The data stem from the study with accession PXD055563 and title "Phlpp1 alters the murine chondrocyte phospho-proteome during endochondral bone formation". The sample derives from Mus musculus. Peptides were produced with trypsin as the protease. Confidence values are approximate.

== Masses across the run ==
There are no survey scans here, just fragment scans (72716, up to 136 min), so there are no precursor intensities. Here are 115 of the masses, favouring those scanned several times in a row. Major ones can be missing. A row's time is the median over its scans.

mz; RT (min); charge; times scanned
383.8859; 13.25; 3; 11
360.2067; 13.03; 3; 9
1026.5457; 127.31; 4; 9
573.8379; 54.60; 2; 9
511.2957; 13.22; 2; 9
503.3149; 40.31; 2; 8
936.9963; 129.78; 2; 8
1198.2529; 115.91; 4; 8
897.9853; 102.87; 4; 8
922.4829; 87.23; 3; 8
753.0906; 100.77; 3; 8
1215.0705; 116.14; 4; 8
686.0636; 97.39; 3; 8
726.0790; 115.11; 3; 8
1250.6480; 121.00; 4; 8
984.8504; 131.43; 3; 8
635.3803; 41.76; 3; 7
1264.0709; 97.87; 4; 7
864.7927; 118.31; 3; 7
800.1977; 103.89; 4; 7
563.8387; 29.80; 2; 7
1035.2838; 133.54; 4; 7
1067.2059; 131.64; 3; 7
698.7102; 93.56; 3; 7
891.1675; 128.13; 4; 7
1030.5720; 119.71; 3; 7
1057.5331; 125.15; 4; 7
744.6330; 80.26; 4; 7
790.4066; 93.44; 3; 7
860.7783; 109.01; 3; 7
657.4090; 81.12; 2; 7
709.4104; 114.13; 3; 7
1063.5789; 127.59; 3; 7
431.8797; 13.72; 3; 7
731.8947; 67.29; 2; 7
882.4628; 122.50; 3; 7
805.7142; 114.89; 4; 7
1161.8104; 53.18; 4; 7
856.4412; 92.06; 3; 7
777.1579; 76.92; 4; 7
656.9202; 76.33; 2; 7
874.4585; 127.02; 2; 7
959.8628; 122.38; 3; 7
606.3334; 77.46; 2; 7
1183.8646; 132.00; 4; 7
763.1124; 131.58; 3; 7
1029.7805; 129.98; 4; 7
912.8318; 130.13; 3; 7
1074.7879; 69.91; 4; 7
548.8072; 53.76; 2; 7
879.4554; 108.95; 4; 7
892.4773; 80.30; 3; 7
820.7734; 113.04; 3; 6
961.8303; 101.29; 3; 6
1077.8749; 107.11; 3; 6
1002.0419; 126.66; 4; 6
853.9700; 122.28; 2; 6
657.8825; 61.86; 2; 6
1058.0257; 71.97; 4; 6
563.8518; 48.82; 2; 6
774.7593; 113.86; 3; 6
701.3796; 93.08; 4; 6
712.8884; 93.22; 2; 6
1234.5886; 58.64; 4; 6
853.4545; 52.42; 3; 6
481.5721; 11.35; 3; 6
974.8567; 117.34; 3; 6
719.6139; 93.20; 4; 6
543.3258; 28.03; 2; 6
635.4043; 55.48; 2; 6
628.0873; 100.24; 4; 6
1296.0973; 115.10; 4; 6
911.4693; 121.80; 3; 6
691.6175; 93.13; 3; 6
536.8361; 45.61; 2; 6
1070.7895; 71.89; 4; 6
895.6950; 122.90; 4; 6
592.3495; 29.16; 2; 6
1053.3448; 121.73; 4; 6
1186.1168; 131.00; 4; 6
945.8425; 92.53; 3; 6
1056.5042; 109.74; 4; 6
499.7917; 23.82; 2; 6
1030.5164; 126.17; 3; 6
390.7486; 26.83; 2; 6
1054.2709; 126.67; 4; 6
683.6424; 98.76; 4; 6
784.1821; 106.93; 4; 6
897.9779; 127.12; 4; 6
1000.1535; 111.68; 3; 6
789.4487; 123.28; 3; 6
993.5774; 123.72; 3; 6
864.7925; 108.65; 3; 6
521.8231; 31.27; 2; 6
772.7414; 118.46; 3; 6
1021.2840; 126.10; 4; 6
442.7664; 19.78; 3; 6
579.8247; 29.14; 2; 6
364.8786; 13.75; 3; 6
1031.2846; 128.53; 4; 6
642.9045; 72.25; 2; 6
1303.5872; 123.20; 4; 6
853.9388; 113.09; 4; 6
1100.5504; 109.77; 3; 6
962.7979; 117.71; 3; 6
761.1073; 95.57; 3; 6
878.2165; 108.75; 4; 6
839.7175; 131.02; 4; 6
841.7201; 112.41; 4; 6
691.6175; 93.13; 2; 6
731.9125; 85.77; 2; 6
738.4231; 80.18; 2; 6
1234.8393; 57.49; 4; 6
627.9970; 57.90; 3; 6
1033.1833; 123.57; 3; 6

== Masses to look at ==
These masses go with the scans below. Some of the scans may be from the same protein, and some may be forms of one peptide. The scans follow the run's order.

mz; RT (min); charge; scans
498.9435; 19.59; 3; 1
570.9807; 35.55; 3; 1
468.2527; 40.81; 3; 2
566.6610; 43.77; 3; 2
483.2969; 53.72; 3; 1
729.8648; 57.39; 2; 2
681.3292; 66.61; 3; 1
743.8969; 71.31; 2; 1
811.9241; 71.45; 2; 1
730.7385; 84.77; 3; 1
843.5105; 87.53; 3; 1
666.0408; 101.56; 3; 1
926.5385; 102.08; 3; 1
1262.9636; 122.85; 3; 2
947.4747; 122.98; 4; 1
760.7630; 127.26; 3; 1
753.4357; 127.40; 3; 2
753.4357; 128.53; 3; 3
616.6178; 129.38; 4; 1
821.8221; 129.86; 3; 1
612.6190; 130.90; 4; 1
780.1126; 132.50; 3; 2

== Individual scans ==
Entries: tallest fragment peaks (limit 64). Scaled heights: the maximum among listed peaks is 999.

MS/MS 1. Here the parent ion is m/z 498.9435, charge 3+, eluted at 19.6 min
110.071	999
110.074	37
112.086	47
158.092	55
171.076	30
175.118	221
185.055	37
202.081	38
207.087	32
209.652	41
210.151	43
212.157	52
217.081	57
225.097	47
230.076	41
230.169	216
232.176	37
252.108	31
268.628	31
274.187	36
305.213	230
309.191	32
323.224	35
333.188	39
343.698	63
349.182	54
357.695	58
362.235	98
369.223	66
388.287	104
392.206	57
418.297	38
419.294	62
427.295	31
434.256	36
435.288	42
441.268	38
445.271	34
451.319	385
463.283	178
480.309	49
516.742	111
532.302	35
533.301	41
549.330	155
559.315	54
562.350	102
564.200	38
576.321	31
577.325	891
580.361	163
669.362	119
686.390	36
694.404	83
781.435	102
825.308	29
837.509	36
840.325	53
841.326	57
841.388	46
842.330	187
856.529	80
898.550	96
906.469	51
Best candidate: [TMTpro]-GTNHSNEK[TMTpro]
Chance of being right: 0.99
Also possible: nothing close
From: Zinc finger protein 800 (Znf800, Q0VEE6)
Labelled peaks:
- 110.07: immonium H
- 202.08: int. SN
- 207.09: int. HS-H2O
- 225.10: int. HS
- 252.11: int. NH
- 305.21: whole tag
- 349.18: b(4)-NH3++
- 357.70: b(4)++
- 362.24: b(1)
- 392.21: b(5)-H2O++
- 435.29: a(2)
- 445.27: b(2)-H2O
- 451.32: y(1)
- 463.28: b(2)
- 549.33: a(3)
- 559.32: b(3)-H2O
- 562.35: y(2)-H2O
- 577.33: b(3)
- 580.36: y(2)
- 694.40: y(3)
- 781.44: y(4)

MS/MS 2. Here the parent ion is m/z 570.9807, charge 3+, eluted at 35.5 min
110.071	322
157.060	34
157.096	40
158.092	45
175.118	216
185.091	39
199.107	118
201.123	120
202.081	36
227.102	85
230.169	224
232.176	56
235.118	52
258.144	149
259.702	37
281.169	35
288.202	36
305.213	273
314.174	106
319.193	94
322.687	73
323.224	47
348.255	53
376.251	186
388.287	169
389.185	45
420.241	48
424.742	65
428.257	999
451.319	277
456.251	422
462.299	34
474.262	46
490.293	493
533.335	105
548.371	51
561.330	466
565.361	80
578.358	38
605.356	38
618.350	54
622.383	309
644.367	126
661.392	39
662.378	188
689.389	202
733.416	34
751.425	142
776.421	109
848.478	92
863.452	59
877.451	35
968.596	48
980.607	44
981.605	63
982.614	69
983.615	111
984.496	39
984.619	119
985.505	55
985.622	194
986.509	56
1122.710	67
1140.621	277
Best candidate: [TMTpro]-ANATNSPEGNK[TMTpro]
Chance of being right: 0.99
Also possible: nothing close
From: Zinc finger protein 800 (Znf800, Q0VEE6)
Labelled peaks:
- 305.21: whole tag
- 348.26: a(1)
- 376.25: b(1)
- 424.74: y(5)++
- 451.32: y(1)
- 462.30: a(2)
- 490.29: b(2)
- 533.34: a(3)
- 561.33: b(3)
- 565.36: y(2)
- 605.36: y(3)-NH3
- 622.38: y(3)
- 644.37: b(4)-H2O
- 662.38: b(4)
- 733.42: y(4)-H2O
- 751.43: y(4)
- 776.42: b(5)
- 848.48: y(5)
- 863.45: b(6)

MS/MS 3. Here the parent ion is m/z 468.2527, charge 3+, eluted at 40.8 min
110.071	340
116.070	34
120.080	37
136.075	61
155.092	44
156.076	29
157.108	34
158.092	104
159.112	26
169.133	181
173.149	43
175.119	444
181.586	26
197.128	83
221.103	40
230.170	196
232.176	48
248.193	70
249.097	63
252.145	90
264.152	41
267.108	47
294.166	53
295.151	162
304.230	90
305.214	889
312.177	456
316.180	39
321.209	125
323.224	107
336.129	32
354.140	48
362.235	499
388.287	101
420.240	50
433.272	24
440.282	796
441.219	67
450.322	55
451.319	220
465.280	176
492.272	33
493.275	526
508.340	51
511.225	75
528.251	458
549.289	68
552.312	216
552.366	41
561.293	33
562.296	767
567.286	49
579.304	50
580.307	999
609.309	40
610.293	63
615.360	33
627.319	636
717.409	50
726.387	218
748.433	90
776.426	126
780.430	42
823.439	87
Best candidate: [TMTpro]-GMSPVVSEHR
Chance of being right: 0.99
Also possible: nothing close
From: Ataxin-2 (Atxn2, O70305)
Labelled peaks:
- 110.07: immonium H
- 157.11: y(1)-H2O
- 158.09: y(1)-NH3
- 169.13: int. PV-CO
- 175.12: y(1)
- 197.13: int. PV
- 249.10: int. EH-H2O
- 267.11: int. EH
- 294.17: y(2)-H2O
- 295.15: y(2)-NH3
- 305.21: whole tag
- 312.18: y(2)
- 336.13: int. SEH-H2O
- 354.14: int. SEH
- 362.24: b(1)
- 441.22: y(3)
- 465.28: a(2)
- 493.28: b(2)
- 511.23: y(4)-NH3
- 528.25: y(4)
- 552.31: a(3)
- 562.30: b(3)-H2O
- 580.31: b(3)
- 609.31: y(5)-H2O
- 610.29: y(5)-NH3
- 627.32: y(5)
- 726.39: y(6)
- 748.43: a(5)
- 776.43: b(5)
- 823.44: y(7)

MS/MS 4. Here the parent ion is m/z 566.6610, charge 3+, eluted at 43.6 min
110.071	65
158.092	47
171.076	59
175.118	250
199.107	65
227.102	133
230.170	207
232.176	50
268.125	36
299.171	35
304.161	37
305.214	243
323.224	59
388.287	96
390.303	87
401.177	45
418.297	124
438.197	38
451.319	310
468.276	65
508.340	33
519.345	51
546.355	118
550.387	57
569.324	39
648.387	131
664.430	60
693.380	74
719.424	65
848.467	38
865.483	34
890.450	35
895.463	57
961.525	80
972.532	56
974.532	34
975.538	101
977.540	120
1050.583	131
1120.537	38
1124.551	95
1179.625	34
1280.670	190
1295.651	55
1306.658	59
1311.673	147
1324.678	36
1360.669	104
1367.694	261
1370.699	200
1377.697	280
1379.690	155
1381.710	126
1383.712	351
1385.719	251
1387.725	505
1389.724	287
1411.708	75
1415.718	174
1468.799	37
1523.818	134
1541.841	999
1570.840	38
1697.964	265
Best candidate: [TMTpro]-ITEAEK[TMTpro]NER
Chance of being right: 0.99
Also possible: nothing close
From: Ezrin (Ezr, P26040)
Labelled peaks:
- 158.09: y(1)-NH3
- 175.12: y(1)
- 304.16: y(2)
- 305.21: whole tag
- 390.30: a(1)
- 401.18: y(3)-NH3
- 418.30: b(1)
- 519.35: b(2)
- 648.39: b(3)
- 719.42: b(4)
- 848.47: b(5)
- 1050.58: y(6)
- 1179.63: y(7)
- 1280.67: y(8)
- 1697.96: precursor

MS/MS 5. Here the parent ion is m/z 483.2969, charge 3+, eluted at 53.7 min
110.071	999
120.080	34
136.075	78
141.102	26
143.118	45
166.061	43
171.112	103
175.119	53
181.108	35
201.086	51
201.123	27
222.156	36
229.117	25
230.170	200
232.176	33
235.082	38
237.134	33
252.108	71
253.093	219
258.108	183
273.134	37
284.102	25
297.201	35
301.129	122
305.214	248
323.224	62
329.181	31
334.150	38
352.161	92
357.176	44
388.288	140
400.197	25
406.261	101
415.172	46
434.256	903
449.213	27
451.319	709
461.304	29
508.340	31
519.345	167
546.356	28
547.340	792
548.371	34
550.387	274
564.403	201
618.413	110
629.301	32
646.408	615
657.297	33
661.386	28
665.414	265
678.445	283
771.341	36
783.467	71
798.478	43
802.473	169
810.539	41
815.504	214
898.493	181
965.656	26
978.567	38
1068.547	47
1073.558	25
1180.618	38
Best candidate: [TMTpro]-EIVHDVK[TMTpro]
Chance of being right: 0.99
Also possible: nothing close
From: Amyloid beta precursor like protein 2 (Aplp2, Q06335)
Labelled peaks:
- 110.07: immonium H
- 237.13: int. VH
- 253.09: int. HD
- 305.21: whole tag
- 352.16: int. VHD
- 406.26: a(1)
- 434.26: b(1)
- 451.32: y(1)
- 519.35: a(2)
- 547.34: b(2)
- 550.39: y(2)
- 618.41: a(3)
- 646.41: b(3)
- 665.41: y(3)
- 783.47: b(4)
- 802.47: y(4)
- 898.49: b(5)

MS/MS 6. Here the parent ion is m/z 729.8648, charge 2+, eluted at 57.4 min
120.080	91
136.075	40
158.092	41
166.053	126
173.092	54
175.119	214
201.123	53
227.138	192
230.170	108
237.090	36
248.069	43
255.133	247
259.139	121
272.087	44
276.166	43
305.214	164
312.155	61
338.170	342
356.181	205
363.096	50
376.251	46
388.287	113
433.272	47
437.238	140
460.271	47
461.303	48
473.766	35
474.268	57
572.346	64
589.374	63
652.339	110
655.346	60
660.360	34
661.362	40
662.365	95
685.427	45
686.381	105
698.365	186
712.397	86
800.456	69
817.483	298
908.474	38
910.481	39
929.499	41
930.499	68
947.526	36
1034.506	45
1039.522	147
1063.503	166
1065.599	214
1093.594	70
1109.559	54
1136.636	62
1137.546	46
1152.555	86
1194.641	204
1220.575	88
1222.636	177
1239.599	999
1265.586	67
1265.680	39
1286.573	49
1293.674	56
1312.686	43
Best candidate: [TMTpro]-QRIDEFEAM[Oxidation]
Chance of being right: 0.95
Also possible: nothing close
From: Ezrin (Ezr, P26040) (or a close relative)
Labelled peaks:
- 120.08: immonium F
- 166.05: y(1)
- 173.09: y(2)-CH4SO
- 237.09: y(2)
- 305.21: whole tag
- 433.27: b(1)
- 473.77: b(5)++
- 572.35: b(2)-NH3
- 589.37: b(2)
- 685.43: b(3)-NH3
- 800.46: b(4)-NH3
- 817.48: b(4)
- 929.50: b(5)-NH3
- 1065.60: a(6)
- 1093.59: b(6)
- 1194.64: a(7)
- 1222.64: b(7)
- 1265.68: a(8)
- 1293.67: b(8)

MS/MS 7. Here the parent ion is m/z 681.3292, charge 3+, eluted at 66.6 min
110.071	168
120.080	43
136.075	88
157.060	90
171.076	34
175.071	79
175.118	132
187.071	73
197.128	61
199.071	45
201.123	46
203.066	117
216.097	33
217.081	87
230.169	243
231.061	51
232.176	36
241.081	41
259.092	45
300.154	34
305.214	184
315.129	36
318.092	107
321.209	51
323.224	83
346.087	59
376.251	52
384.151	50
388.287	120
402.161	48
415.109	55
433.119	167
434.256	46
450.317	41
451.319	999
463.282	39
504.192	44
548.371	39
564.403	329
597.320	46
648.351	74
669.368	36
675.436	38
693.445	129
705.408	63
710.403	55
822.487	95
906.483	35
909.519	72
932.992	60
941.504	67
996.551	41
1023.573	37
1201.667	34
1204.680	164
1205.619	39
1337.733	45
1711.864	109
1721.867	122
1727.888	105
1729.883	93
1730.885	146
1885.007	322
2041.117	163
Best candidate: SDDDVSGAGELSSEELK[TMTpro]
Chance of being right: 0.99
Also possible: nothing close
From: DNA replication licensing factor MCM7 (Mcm7, Q61881)
Labelled peaks:
- 175.07: a(2)
- 203.07: b(2)
- 216.10: int. SGA
- 300.15: int. GEL
- 305.21: whole tag
- 315.13: int. GAGE
- 318.09: b(3)
- 346.09: int. DDD
- 415.11: b(4)-H2O
- 433.12: b(4)
- 451.32: y(1)
- 564.40: y(2)
- 648.35: y(9)++
- 675.44: y(3)-H2O
- 693.45: y(3)
- 822.49: y(4)
- 909.52: y(5)
- 996.55: y(6)

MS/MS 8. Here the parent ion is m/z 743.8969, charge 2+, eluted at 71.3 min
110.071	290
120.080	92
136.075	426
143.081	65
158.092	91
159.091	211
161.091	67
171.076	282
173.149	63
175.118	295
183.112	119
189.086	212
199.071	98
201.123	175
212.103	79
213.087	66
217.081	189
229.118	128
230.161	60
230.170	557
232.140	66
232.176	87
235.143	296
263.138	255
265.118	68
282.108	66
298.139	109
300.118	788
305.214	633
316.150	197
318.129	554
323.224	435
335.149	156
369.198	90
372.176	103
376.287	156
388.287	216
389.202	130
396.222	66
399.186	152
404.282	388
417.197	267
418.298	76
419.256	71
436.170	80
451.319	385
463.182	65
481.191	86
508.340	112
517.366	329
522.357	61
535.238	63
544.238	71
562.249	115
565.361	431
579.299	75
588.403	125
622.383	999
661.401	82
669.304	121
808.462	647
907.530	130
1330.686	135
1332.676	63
Best candidate: TSEVYVWGGGK[TMTpro]
Chance of being right: 0.99
Also possible: nothing close
From: Serine/threonine-protein kinase Nek9 (Nek9, Q8K1R7)
Labelled peaks:
- 136.08: immonium Y
- 159.09: immonium W
- 161.09: a(2)
- 171.08: b(2)-H2O
- 189.09: b(2)
- 199.07: int. SE-H2O
- 201.12: int. EV-CO
- 217.08: int. SE
- 229.12: int. EV
- 235.14: int. VY-CO
- 263.14: int. VY
- 298.14: int. SEV-H2O
- 300.12: b(3)-H2O
- 305.21: whole tag
- 316.15: int. SEV
- 318.13: b(3)
- 389.20: a(4)
- 396.22: y(5)-NH3++
- 399.19: b(4)-H2O
- 417.20: b(4)
- 451.32: y(1)
- 508.34: y(2)
- 562.25: b(5)-H2O
- 565.36: y(3)
- 622.38: y(4)
- 808.46: y(5)
- 907.53: y(6)

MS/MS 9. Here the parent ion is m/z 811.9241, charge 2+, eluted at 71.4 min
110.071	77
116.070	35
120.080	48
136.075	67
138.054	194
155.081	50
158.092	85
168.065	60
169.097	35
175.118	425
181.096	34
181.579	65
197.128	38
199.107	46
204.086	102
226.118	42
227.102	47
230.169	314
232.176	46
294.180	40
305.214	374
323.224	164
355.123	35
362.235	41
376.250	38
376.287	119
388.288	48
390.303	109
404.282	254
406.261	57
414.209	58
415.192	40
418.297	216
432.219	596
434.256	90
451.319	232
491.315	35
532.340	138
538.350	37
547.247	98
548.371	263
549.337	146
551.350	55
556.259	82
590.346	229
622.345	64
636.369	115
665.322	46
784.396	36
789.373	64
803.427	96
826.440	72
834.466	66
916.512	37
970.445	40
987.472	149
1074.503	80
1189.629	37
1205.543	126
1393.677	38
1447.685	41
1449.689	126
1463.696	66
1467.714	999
Best candidate: [TMTpro]-LMSPTLEDQER
Chance of being right: 0.99
Also possible: nothing close
From: Splicing factor 3B subunit 1 (Sf3b1, Q99NB9)
Labelled peaks:
- 158.09: y(1)-NH3
- 175.12: y(1)
- 305.21: whole tag
- 390.30: a(1)
- 414.21: y(3)-H2O
- 415.19: y(3)-NH3
- 418.30: b(1)
- 432.22: y(3)
- 547.25: y(4)
- 549.34: b(2)
- 556.26: int. PTLED
- 636.37: b(3)
- 789.37: y(6)
- 834.47: b(5)
- 970.45: y(8)-NH3
- 987.47: y(8)
- 1074.50: y(9)
- 1205.54: y(10)

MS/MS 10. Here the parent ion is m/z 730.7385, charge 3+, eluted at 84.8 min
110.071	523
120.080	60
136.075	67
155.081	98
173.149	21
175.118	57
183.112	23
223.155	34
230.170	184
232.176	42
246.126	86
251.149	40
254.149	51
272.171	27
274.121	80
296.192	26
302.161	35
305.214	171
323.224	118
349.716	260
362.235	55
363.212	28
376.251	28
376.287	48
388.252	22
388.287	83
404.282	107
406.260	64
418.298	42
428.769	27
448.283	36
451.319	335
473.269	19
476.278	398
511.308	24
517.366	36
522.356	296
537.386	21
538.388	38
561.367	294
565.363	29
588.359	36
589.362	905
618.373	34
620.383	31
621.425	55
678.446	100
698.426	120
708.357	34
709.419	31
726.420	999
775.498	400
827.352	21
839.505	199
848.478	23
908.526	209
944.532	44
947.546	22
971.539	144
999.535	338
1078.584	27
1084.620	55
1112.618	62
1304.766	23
Best candidate: [TMTpro]-GNIHIC[Carbamidomethyl]LMGDPGVAK[TMTpro]
Chance of being right: 0.99
Also possible: nothing close
From: DNA replication licensing factor MCM7 (Mcm7, Q61881)
Labelled peaks:
- 110.07: immonium H
- 155.08: int. PG
- 223.16: int. IH-CO
- 246.13: int. IC[Carbamidomethyl]-CO
- 251.15: int. IH
- 254.15: int. PGV
- 274.12: int. IC[Carbamidomethyl]
- 305.21: whole tag
- 362.24: b(1)
- 388.25: y(5)++
- 448.28: a(2)
- 451.32: y(1)
- 476.28: b(2)
- 522.36: y(2)
- 561.37: a(3)
- 589.36: b(3)
- 621.43: y(3)
- 678.45: y(4)
- 698.43: a(4)
- 708.36: b(10)++
- 726.42: b(4)
- 775.50: y(5)
- 839.51: b(5)
- 947.55: y(7)
- 971.54: a(6)
- 999.54: b(6)
- 1078.58: y(8)
- 1084.62: a(7)
- 1112.62: b(7)

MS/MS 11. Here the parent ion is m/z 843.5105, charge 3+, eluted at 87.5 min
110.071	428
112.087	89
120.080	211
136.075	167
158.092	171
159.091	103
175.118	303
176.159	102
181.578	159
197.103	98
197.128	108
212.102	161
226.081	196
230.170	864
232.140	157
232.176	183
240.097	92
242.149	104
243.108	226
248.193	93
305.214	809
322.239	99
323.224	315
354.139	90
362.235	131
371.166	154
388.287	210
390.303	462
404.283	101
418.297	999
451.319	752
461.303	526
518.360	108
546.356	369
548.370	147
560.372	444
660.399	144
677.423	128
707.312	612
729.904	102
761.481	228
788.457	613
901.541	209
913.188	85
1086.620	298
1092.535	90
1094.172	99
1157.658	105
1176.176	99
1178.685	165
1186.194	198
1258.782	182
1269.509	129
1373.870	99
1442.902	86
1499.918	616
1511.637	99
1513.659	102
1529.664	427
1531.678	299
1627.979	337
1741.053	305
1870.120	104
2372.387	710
Best candidate: [TMTpro]-LQNQLQGAIVIERPNVK[TMTpro]
Chance of being right: 0.99
Also possible: nothing close
From: Vacuolar protein sorting-associated protein 4B (Vps4b, P46467)
Labelled peaks:
- 112.09: immonium R-NH3
- 242.15: int. GAI
- 305.21: whole tag
- 371.17: int. QNQ
- 390.30: a(1)
- 418.30: b(1)
- 451.32: y(1)
- 518.36: a(2)
- 546.36: b(2)
- 660.40: b(3)
- 677.42: y(9)-H2O++
- 761.48: y(4)
- 788.46: b(4)
- 901.54: b(5)
- 1086.62: b(7)
- 1157.66: b(8)
- 1258.78: y(8)
- 1442.90: y(10)
- 1499.92: y(11)
- 1627.98: y(12)
- 1741.05: y(13)

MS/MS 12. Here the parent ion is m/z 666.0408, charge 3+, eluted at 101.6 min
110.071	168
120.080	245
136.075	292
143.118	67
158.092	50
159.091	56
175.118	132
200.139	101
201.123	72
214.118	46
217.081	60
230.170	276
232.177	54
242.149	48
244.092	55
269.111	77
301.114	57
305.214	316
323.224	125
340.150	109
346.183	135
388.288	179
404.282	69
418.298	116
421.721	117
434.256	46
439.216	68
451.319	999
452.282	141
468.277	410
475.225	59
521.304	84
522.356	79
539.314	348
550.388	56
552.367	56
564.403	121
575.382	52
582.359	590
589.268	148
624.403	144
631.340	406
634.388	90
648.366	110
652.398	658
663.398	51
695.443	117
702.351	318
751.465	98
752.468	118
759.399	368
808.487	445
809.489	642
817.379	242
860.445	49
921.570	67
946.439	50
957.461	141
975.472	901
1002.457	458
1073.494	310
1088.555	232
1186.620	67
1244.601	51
Best candidate: [TMTpro]-YYQTDLVNIMK[TMTpro]
Chance of being right: 0.99
Also possible: nothing close
From: F-BAR and double SH3 domains protein 2 (Fchsd2, Q3USJ8)
Labelled peaks:
- 136.08: immonium Y
- 214.12: int. VN
- 217.08: int. TD
- 305.21: whole tag
- 451.32: y(1)
- 468.28: b(1)
- 582.36: y(2)
- 631.34: b(2)
- 695.44: y(3)
- 759.40: b(3)
- 809.49: y(4)
- 860.45: b(4)
- 957.46: b(5)-H2O
- 975.47: b(5)
- 1088.56: b(6)
Apparently also in the isolation window: [TMTpro]-FSLVGIAGQDLNEGNR (3+, m/z 665.36): y(1) 175.12, y(3) 346.18, y(4) 475.23, b(2) 539.31, y(5) 589.27, b(3) 652.40, y(6) 702.35, b(4) 751.47, b(5) 808.49, y(7) 817.38, b(6) 921.57, y(9) 1002.46, y(10) 1073.49

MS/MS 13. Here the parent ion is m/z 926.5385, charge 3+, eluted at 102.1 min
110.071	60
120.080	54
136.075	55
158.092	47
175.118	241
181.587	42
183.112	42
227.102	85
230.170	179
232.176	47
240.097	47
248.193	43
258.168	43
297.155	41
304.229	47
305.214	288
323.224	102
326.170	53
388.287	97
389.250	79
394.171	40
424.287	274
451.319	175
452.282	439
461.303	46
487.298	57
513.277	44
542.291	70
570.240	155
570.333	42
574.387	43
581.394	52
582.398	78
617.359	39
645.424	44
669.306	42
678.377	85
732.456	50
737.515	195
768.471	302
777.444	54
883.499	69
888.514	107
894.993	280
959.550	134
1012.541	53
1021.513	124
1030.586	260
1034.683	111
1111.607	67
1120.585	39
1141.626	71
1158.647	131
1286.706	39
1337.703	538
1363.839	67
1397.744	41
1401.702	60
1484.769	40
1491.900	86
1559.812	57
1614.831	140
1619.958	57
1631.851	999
Best candidate: [TMTpro]-K[TMTpro]PSLLSEQQQAASALVETIR
Chance of being right: 0.99
Also possible: nothing close
From: DENN domain-containing protein 4C (Dennd4c, A6H8H2)
Labelled peaks:
- 158.09: y(1)-NH3
- 175.12: y(1)
- 305.21: whole tag
- 389.25: y(3)
- 461.30: b(3)++
- 574.39: b(5)++
- 617.36: y(5)
- 737.52: b(1)
- 888.51: y(8)
- 959.55: y(9)
- 1012.54: y(19)-NH3++
- 1030.59: y(10)
- 1034.68: b(4)
- 1141.63: y(11)-NH3
- 1158.65: y(11)
- 1286.71: y(12)
- 1363.84: b(7)
- 1397.74: y(13)-NH3
- 1491.90: b(8)
- 1619.96: b(9)

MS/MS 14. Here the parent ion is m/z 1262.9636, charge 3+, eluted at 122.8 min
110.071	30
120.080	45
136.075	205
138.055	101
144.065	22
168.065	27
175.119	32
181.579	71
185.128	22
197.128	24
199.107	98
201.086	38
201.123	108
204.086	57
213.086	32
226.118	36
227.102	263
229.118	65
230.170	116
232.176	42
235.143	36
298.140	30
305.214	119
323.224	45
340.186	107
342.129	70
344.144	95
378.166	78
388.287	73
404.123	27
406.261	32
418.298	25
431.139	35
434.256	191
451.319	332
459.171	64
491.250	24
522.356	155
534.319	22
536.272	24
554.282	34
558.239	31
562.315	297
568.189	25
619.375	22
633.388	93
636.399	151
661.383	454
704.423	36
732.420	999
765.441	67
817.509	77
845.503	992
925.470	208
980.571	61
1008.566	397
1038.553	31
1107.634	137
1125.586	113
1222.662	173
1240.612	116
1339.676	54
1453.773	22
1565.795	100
Best candidate: [TMTpro]-EQVALYVDLDDIAEDDPELVDSIC[Carbamidomethyl]ENAK[TMTpro]
Chance of being right: 0.99
Also possible: nothing close
From: DNA replication licensing factor MCM7 (Mcm7, Q61881)
Labelled peaks:
- 136.08: immonium Y
- 185.13: int. AL
- 199.11: int. PE-CO
- 201.09: int. AE
- 201.12: int. SI
- 213.09: int. DP
- 227.10: int. PE
- 229.12: int. DL
- 305.21: whole tag
- 340.19: int. PEL
- 342.13: int. DPE
- 344.14: int. DLD
- 378.17: int. YVD
- 404.12: int. C[Carbamidomethyl]EN
- 406.26: a(1)
- 431.14: int. AEDD
- 434.26: b(1)
- 451.32: y(1)
- 459.17: int. DLDD
- 491.25: int. LYVD
- 522.36: y(2)
- 534.32: a(2)
- 554.28: int. PELVD
- 562.32: b(2)
- 619.38: y(3)-NH3
- 633.39: a(3)
- 636.40: y(3)
- 661.38: b(3)
- 704.42: a(4)
- 732.42: b(4)
- 765.44: y(4)
- 817.51: a(5)
- 845.50: b(5)
- 925.47: y(5)
- 980.57: a(6)
- 1008.57: b(6)
- 1038.55: y(6)
- 1107.63: b(7)
- 1125.59: y(7)
- 1222.66: b(8)
- 1240.61: y(8)
- 1339.68: y(9)
- 1565.80: b(11)

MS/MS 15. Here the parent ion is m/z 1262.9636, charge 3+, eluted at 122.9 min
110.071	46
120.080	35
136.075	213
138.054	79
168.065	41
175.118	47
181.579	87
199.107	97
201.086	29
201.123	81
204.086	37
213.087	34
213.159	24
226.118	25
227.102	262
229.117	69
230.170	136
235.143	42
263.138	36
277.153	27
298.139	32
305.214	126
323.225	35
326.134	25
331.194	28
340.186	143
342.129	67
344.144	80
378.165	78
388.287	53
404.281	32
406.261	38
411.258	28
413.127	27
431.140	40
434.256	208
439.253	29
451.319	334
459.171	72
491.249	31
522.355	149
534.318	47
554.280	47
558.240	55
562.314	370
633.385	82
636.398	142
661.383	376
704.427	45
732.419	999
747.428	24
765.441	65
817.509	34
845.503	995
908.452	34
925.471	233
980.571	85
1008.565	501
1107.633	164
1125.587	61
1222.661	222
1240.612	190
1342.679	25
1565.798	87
Same precursor as scan 14 and at about the same time. Recurring here: scan 14's b(11), y(1), y(2), y(3), y(4), y(5), y(7) and y(8).
Best candidate: [TMTpro]-EQVALYVDLDDIAEDDPELVDSIC[Carbamidomethyl]ENAK[TMTpro]
Chance of being right: 0.99
Also possible: nothing close
From: DNA replication licensing factor MCM7 (Mcm7, Q61881)
Labelled peaks:
- 136.08: immonium Y
- 199.11: int. PE-CO
- 201.09: int. AE
- 201.12: int. SI
- 213.09: int. DP
- 213.16: int. LV
- 227.10: int. PE
- 229.12: int. DL
- 235.14: int. YV-CO
- 263.14: int. YV
- 277.15: int. LY
- 305.21: whole tag
- 340.19: int. PEL
- 342.13: int. DPE
- 344.14: int. DLD
- 378.17: int. YVD
- 406.26: a(1)
- 431.14: int. AEDD
- 434.26: b(1)
- 439.25: int. PELV
- 451.32: y(1)
- 459.17: int. DLDD
- 491.25: int. LYVD
- 522.36: y(2)
- 534.32: a(2)
- 554.28: int. PELVD
- 562.31: b(2)
- 633.39: a(3)
- 636.40: y(3)
- 661.38: b(3)
- 704.43: a(4)
- 732.42: b(4)
- 747.43: y(4)-H2O
- 765.44: y(4)
- 817.51: a(5)
- 845.50: b(5)
- 908.45: y(5)-NH3
- 925.47: y(5)
- 980.57: a(6)
- 1008.57: b(6)
- 1107.63: b(7)
- 1125.59: y(7)
- 1222.66: b(8)
- 1240.61: y(8)
- 1565.80: b(11)

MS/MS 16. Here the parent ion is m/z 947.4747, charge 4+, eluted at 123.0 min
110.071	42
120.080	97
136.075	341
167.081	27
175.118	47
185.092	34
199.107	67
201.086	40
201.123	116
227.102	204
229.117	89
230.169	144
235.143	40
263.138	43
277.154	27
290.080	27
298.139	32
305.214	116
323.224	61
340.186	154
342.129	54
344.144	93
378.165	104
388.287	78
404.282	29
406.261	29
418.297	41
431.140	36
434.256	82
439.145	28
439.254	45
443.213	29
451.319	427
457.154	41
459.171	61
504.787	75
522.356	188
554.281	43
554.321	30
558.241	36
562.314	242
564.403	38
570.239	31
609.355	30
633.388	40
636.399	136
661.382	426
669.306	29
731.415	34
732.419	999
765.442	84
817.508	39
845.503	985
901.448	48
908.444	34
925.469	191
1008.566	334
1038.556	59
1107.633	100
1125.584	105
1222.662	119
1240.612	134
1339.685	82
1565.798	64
The same neutral mass as scan 14, at another charge and at about the same time. Shared peaks include that scan's y(2), y(3), y(4), y(5), y(6), y(7), y(8) and y(9).
Best candidate: [TMTpro]-EQVALYVDLDDIAEDDPELVDSIC[Carbamidomethyl]ENAK[TMTpro]
Chance of being right: 0.99
Also possible: nothing close
From: DNA replication licensing factor MCM7 (Mcm7, Q61881)
Labelled peaks:
- 136.08: immonium Y
- 199.11: int. PE-CO
- 201.09: int. AE
- 201.12: int. SI
- 227.10: int. PE
- 229.12: int. DL
- 235.14: int. YV-CO
- 263.14: int. YV
- 277.15: int. LY
- 290.08: int. C[Carbamidomethyl]E
- 305.21: whole tag
- 340.19: int. PEL
- 342.13: int. DPE
- 344.14: int. DLD
- 378.17: int. YVD
- 406.26: a(1)
- 431.14: int. AEDD
- 434.26: b(1)
- 439.25: int. PELV
- 443.21: int. VDLD
- 451.32: y(1)
- 457.15: int. EDDP
- 459.17: int. DLDD
- 522.36: y(2)
- 554.28: int. PELVD
- 562.31: b(2)
- 633.39: a(3)
- 636.40: y(3)
- 661.38: b(3)
- 732.42: b(4)
- 765.44: y(4)
- 817.51: a(5)
- 845.50: b(5)
- 908.44: y(5)-NH3
- 925.47: y(5)
- 1008.57: b(6)
- 1038.56: y(6)
- 1107.63: b(7)
- 1125.58: y(7)
- 1222.66: b(8)
- 1240.61: y(8)
- 1339.69: y(9)
- 1565.80: b(11)

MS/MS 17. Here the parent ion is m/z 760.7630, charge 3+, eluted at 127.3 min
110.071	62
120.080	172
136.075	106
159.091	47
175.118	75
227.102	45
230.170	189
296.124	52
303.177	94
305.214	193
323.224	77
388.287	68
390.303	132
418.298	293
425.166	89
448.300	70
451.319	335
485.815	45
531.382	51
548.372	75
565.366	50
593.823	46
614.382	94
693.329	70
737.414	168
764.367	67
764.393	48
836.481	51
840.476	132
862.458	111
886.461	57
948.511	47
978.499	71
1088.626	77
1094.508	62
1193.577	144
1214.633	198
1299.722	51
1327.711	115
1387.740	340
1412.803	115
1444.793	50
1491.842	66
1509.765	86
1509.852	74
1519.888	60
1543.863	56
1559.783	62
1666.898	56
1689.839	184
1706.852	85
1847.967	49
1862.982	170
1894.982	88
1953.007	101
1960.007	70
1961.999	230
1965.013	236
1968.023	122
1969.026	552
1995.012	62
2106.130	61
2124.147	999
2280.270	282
Best candidate: [TMTpro]-LFGDVVQELLPEYK[TMTpro] + a sodium ion in place of a proton (+21.982 Da) (site open)
Chance of being right: 0.90
Also possible: nothing close
From: DNA replication licensing factor MCM7 (Mcm7, Q61881)
Labelled peaks:
- 120.08: immonium F
- 136.08: immonium Y
- 305.21: whole tag
- 390.30: a(1)
- 418.30: b(1)
- 451.32: y(1)
- 565.37: b(2)
- 614.38: y(2)
- 737.41: b(4)
- 836.48: b(5)
- 840.48: y(4)
- 1214.63: b(8)
- 1299.72: a(9)
- 1327.71: b(9)
- 1444.79: y(9)
- 1543.86: y(10)
- 1666.90: b(12)
- 1862.98: y(13)
- 2280.27: precursor

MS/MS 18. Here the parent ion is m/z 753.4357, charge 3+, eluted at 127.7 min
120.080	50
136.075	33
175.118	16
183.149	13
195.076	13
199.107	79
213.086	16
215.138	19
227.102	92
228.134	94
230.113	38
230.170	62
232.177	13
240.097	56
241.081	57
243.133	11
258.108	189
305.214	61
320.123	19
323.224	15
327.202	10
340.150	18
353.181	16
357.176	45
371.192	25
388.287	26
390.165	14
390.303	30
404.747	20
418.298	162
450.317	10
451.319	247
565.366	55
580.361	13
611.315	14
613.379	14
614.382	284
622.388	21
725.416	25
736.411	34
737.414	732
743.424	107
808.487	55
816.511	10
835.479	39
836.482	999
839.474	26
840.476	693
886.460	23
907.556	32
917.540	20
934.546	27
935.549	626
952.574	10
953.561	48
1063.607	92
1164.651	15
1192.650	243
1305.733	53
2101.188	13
Relative to scan 17, this peptide measures about 21.98 Da lighter. Recurring here: scan 17's b(1), b(2), b(4), b(5), y(1), y(2) and y(4). Shifted by that mass: that scan's b(8) to 1192.65, b(9) to 1305.73.
Best candidate: [TMTpro]-LFGDVVQELLPEYK[TMTpro]
Chance of being right: 0.99
Also possible: nothing close
From: DNA replication licensing factor MCM7 (Mcm7, Q61881)
Labelled peaks:
- 120.08: immonium F
- 136.08: immonium Y
- 199.11: int. PE-CO
- 215.14: int. EL-CO
- 227.10: int. PE
- 228.13: int. VQ
- 230.11: int. QE-CO
- 240.10: int. QE-H2O
- 243.13: int. EL
- 258.11: int. QE
- 305.21: whole tag
- 320.12: int. FGD
- 327.20: int. VVQ
- 353.18: int. QEL-H2O
- 357.18: int. VQE
- 371.19: int. QEL
- 390.17: int. PEY
- 390.30: a(1)
- 418.30: b(1)
- 451.32: y(1)
- 565.37: b(2)
- 614.38: y(2)
- 622.39: b(3)
- 725.42: y(3)-H2O
- 737.41: b(4)
- 743.42: y(3)
- 808.49: a(5)
- 836.48: b(5)
- 840.48: y(4)
- 907.56: a(6)
- 917.54: b(6)-H2O
- 935.55: b(6)
- 953.56: y(5)
- 1063.61: b(7)
- 1164.65: a(8)
- 1192.65: b(8)
- 1305.73: b(9)

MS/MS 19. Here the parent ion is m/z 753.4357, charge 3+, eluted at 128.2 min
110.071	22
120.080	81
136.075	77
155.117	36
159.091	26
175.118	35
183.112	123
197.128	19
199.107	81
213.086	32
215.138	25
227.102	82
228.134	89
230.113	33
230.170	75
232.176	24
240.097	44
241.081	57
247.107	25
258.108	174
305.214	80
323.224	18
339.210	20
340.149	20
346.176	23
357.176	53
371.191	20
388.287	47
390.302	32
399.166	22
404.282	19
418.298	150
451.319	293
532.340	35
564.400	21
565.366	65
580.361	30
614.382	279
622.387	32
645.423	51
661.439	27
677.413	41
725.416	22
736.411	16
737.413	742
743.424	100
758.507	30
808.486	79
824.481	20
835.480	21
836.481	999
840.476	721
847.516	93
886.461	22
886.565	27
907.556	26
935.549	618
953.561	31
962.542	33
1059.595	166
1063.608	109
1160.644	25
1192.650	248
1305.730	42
Same precursor as scan 18. Shared peaks include scan 18's b(7), b(8), b(9), y(1), y(2), y(3), y(4) and y(5).
Best candidate: [TMTpro]-LFGDVVQELLPEYK[TMTpro]
Chance of being right: 0.99
Also possible: nothing close
From: DNA replication licensing factor MCM7 (Mcm7, Q61881)
Labelled peaks:
- 120.08: immonium F
- 136.08: immonium Y
- 199.11: int. PE-CO
- 227.10: int. PE
- 228.13: int. VQ
- 230.11: int. QE-CO
- 240.10: int. QE-H2O
- 258.11: int. QE
- 305.21: whole tag
- 357.18: int. VQE
- 371.19: int. QEL
- 390.30: a(1)
- 418.30: b(1)
- 451.32: y(1)
- 565.37: b(2)
- 614.38: y(2)
- 622.39: b(3)
- 725.42: y(3)-H2O
- 737.41: b(4)
- 743.42: y(3)
- 808.49: a(5)
- 836.48: b(5)
- 840.48: y(4)
- 907.56: a(6)
- 935.55: b(6)
- 953.56: y(5)
- 1063.61: b(7)
- 1192.65: b(8)
- 1305.73: b(9)

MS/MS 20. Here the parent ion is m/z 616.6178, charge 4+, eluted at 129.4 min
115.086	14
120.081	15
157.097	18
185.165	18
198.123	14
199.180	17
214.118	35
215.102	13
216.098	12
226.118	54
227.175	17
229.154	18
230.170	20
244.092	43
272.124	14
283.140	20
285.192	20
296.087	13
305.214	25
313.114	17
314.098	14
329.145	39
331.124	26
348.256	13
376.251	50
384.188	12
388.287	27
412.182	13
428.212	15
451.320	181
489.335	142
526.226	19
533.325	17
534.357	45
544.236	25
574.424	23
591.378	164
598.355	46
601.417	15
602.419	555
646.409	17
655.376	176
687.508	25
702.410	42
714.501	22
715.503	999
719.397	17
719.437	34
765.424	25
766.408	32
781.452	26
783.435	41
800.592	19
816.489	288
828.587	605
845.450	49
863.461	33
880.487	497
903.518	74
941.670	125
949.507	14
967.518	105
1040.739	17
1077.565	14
Best candidate: [TMTpro]-ALLLLLVGGVDQSPQGM[Oxidation]K[TMTpro]
Chance of being right: 0.99
Also possible: nothing close
From: DNA replication licensing factor MCM7 (Mcm7, Q61881)
Labelled peaks:
- 157.10: int. VG
- 198.12: int. PQ-CO
- 199.18: int. LL-CO
- 214.12: int. VGG
- 215.10: int. VD
- 216.10: int. QS
- 226.12: int. PQ
- 227.18: int. LL
- 244.09: int. DQ
- 272.12: int. GVD
- 283.14: int. PQG
- 305.21: whole tag
- 313.11: int. DQS-H2O
- 329.15: int. GGVD
- 331.12: int. DQS
- 348.26: a(1)
- 376.25: b(1)
- 451.32: y(1)
- 489.34: b(2)
- 534.36: y(2)-CH4SO
- 574.42: a(3)
- 591.38: y(3)-CH4SO
- 598.36: y(2)
- 602.42: b(3)
- 655.38: y(3)
- 687.51: a(4)
- 715.50: b(4)
- 719.44: y(4)-CH4SO
- 765.42: y(4)-H2O
- 766.41: y(4)-NH3
- 783.44: y(4)
- 800.59: a(5)
- 816.49: y(5)-CH4SO
- 828.59: b(5)
- 863.46: y(5)-NH3
- 880.49: y(5)
- 903.52: y(6)-CH4SO
- 941.67: b(6)
- 949.51: y(6)-H2O
- 967.52: y(6)
- 1040.74: b(7)
- 1077.57: y(7)-H2O

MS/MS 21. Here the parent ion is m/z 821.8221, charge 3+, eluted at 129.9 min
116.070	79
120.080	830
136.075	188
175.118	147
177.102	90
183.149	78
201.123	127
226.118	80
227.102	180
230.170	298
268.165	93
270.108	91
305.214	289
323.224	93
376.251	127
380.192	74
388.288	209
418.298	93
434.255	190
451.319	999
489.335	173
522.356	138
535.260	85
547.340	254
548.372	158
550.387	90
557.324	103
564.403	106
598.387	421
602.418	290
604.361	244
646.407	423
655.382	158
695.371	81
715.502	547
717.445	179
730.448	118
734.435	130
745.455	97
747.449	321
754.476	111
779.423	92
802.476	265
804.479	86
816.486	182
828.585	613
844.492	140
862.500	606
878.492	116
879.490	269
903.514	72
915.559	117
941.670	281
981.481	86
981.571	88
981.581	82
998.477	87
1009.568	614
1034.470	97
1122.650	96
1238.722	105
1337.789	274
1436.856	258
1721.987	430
Same neutral mass as scan 20, at another charge and at about the same time. Shared peaks include that scan's b(1), b(2), b(3), b(4), b(5), b(6) and y(1).
Best candidate: [TMTpro]-ALLLLLVGGVDQSPQGM[Oxidation]K[TMTpro]
Chance of being right: 0.90
Also possible: nothing close
From: DNA replication licensing factor MCM7 (Mcm7, Q61881)
Labelled peaks:
- 305.21: whole tag
- 376.25: b(1)
- 451.32: y(1)
- 489.34: b(2)
- 602.42: b(3)
- 715.50: b(4)
- 816.49: y(5)-CH4SO
- 828.59: b(5)
- 903.51: y(6)-CH4SO
- 941.67: b(6)

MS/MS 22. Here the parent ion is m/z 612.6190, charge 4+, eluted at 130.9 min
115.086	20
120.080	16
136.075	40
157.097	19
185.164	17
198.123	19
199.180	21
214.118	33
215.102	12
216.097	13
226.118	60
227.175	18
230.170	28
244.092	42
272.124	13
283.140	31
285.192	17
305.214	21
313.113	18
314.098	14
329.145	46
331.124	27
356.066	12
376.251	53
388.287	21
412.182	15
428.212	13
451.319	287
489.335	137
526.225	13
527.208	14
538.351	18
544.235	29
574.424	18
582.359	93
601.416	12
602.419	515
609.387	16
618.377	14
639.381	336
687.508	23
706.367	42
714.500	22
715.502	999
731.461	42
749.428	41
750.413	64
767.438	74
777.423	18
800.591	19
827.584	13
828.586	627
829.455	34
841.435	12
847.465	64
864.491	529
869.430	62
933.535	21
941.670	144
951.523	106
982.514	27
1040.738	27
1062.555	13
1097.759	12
Against scan 20, the neutral mass is about 16.00 Da lighter. The peaks in common include scan 20's b(1), b(2), b(3), b(4), b(5), b(6), b(7) and y(1). Moved by the same mass: scan 20's y(2) to 582.36, y(3) to 639.38, y(4) to 767.44, y(5) to 864.49, y(6) to 951.52.
Best candidate: [TMTpro]-ALLLLLVGGVDQSPQGMK[TMTpro]
Chance of being right: 0.99
Also possible: nothing close
From: DNA replication licensing factor MCM7 (Mcm7, Q61881)
Labelled peaks:
- 157.10: int. VG
- 198.12: int. PQ-CO
- 199.18: int. LL-CO
- 214.12: int. VGG
- 215.10: int. VD
- 216.10: int. QS
- 226.12: int. PQ
- 227.18: int. LL
- 244.09: int. DQ
- 272.12: int. GVD
- 283.14: int. PQG
- 305.21: whole tag
- 313.11: int. DQS-H2O
- 329.15: int. GGVD
- 331.12: int. DQS
- 376.25: b(1)
- 451.32: y(1)
- 489.34: b(2)
- 574.42: a(3)
- 582.36: y(2)
- 602.42: b(3)
- 639.38: y(3)
- 687.51: a(4)
- 715.50: b(4)
- 749.43: y(4)-H2O
- 750.41: y(4)-NH3
- 767.44: y(4)
- 800.59: a(5)
- 828.59: b(5)
- 847.47: y(5)-NH3
- 864.49: y(5)
- 941.67: b(6)
- 951.52: y(6)
- 1040.74: b(7)
- 1062.56: y(7)-NH3
- 1097.76: b(8)

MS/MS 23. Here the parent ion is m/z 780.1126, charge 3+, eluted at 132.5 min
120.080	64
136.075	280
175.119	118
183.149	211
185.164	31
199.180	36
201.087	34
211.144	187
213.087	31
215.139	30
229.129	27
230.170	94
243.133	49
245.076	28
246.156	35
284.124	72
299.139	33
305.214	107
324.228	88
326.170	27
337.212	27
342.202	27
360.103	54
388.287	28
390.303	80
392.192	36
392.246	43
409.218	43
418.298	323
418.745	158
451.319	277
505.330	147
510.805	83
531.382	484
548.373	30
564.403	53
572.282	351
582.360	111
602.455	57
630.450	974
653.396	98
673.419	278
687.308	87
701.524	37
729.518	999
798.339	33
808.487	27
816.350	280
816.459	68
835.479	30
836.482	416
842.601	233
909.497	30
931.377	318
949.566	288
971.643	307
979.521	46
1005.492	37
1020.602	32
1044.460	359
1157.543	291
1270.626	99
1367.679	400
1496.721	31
Best candidate: [TMTpro]-ILVVIEPLLIDEDYYAR
Chance of being right: 0.99
Also possible: nothing close
From: Splicing factor 3B subunit 1 (Sf3b1, Q99NB9)
Labelled peaks:
- 136.08: immonium Y
- 175.12: y(1)
- 183.15: int. PL-CO
- 211.14: int. PL
- 215.14: int. IE-CO
- 229.13: y(2)-NH3
- 243.13: int. IE
- 245.08: int. DE
- 246.16: y(2)
- 305.21: whole tag
- 324.23: int. PLL
- 342.20: int. VIE
- 360.10: int. DED
- 390.30: a(1)
- 392.19: y(3)-NH3
- 409.22: y(3)
- 418.30: b(1)
- 531.38: b(2)
- 572.28: y(4)
- 602.46: a(3)
- 630.45: b(3)
- 687.31: y(5)
- 701.52: a(4)
- 729.52: b(4)
- 798.34: y(6)-H2O
- 816.35: y(6)
- 842.60: b(5)
- 931.38: y(7)
- 971.64: b(6)
- 1044.46: y(8)
- 1157.54: y(9)
- 1270.63: y(10)
- 1367.68: y(11)
- 1496.72: y(12)

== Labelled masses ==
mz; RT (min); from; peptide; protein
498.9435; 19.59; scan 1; [TMTpro]-GTNHSNEK[TMTpro]; Znf800
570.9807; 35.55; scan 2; [TMTpro]-ANATNSPEGNK[TMTpro]; Znf800
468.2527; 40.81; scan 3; [TMTpro]-GMSPVVSEHR; Atxn2
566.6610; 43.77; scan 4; [TMTpro]-ITEAEK[TMTpro]NER; Ezr
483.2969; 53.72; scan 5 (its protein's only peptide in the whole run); [TMTpro]-EIVHDVK[TMTpro]; Aplp2 (rests on one peptide)
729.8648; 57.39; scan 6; [TMTpro]-QRIDEFEAM[Oxidation]; Ezr (or a close relative)
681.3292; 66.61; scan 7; SDDDVSGAGELSSEELK[TMTpro]; Mcm7
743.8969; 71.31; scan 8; TSEVYVWGGGK[TMTpro]; Nek9
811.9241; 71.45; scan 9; [TMTpro]-LMSPTLEDQER; Sf3b1
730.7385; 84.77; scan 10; [TMTpro]-GNIHIC[Carbamidomethyl]LMGDPGVAK[TMTpro]; Mcm7
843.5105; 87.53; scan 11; [TMTpro]-LQNQLQGAIVIERPNVK[TMTpro]; Vps4b
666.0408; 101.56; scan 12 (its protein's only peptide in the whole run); [TMTpro]-YYQTDLVNIMK[TMTpro]; Fchsd2 (rests on one peptide)
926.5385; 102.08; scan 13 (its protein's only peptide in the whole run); [TMTpro]-K[TMTpro]PSLLSEQQQAASALVETIR; Dennd4c (rests on one peptide)
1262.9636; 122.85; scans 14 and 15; [TMTpro]-EQVALYVDLDDIAEDDPELVDSIC[Carbamidomethyl]ENAK[TMTpro]; Mcm7
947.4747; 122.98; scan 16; [TMTpro]-EQVALYVDLDDIAEDDPELVDSIC[Carbamidomethyl]ENAK[TMTpro]; Mcm7
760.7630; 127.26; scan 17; [TMTpro]-LFGDVVQELLPEYK[TMTpro] and a sodium ion in place of a proton (+21.982 Da), position not fixed by the fragments; Mcm7
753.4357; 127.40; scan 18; [TMTpro]-LFGDVVQELLPEYK[TMTpro]; Mcm7
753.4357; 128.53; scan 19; [TMTpro]-LFGDVVQELLPEYK[TMTpro]; Mcm7
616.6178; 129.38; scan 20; [TMTpro]-ALLLLLVGGVDQSPQGM[Oxidation]K[TMTpro]; Mcm7
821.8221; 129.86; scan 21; [TMTpro]-ALLLLLVGGVDQSPQGM[Oxidation]K[TMTpro]; Mcm7
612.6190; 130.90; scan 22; [TMTpro]-ALLLLLVGGVDQSPQGMK[TMTpro]; Mcm7
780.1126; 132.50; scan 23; [TMTpro]-ILVVIEPLLIDEDYYAR; Sf3b1

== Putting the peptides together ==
- Scans 1 and 2: 2 peptides of Zinc finger protein 800 (Znf800, Q0VEE6). These scans cover residues 431-438 and 640-650 of its 662 residues.
- Scans 4 and 6: 2 peptides of Ezrin (Ezr, P26040). These scans cover residues 518-526 and 578-586 of its 586 residues. 1 of the peptides could also come from a close relative.
- Scans 7, 10, 14, 15, 16, 17, 18, 19, 20, 21 and 22: 5 peptides of DNA replication licensing factor MCM7 (Mcm7, Q61881). These scans cover residues 44-71, 76-89, 309-325, 353-370 and 373-387 of its 719 residues.
- Scans 9 and 23: 2 peptides of Splicing factor 3B subunit 1 (Sf3b1, Q99NB9). These scans cover residues 539-549 and 574-590 of its 1304 residues.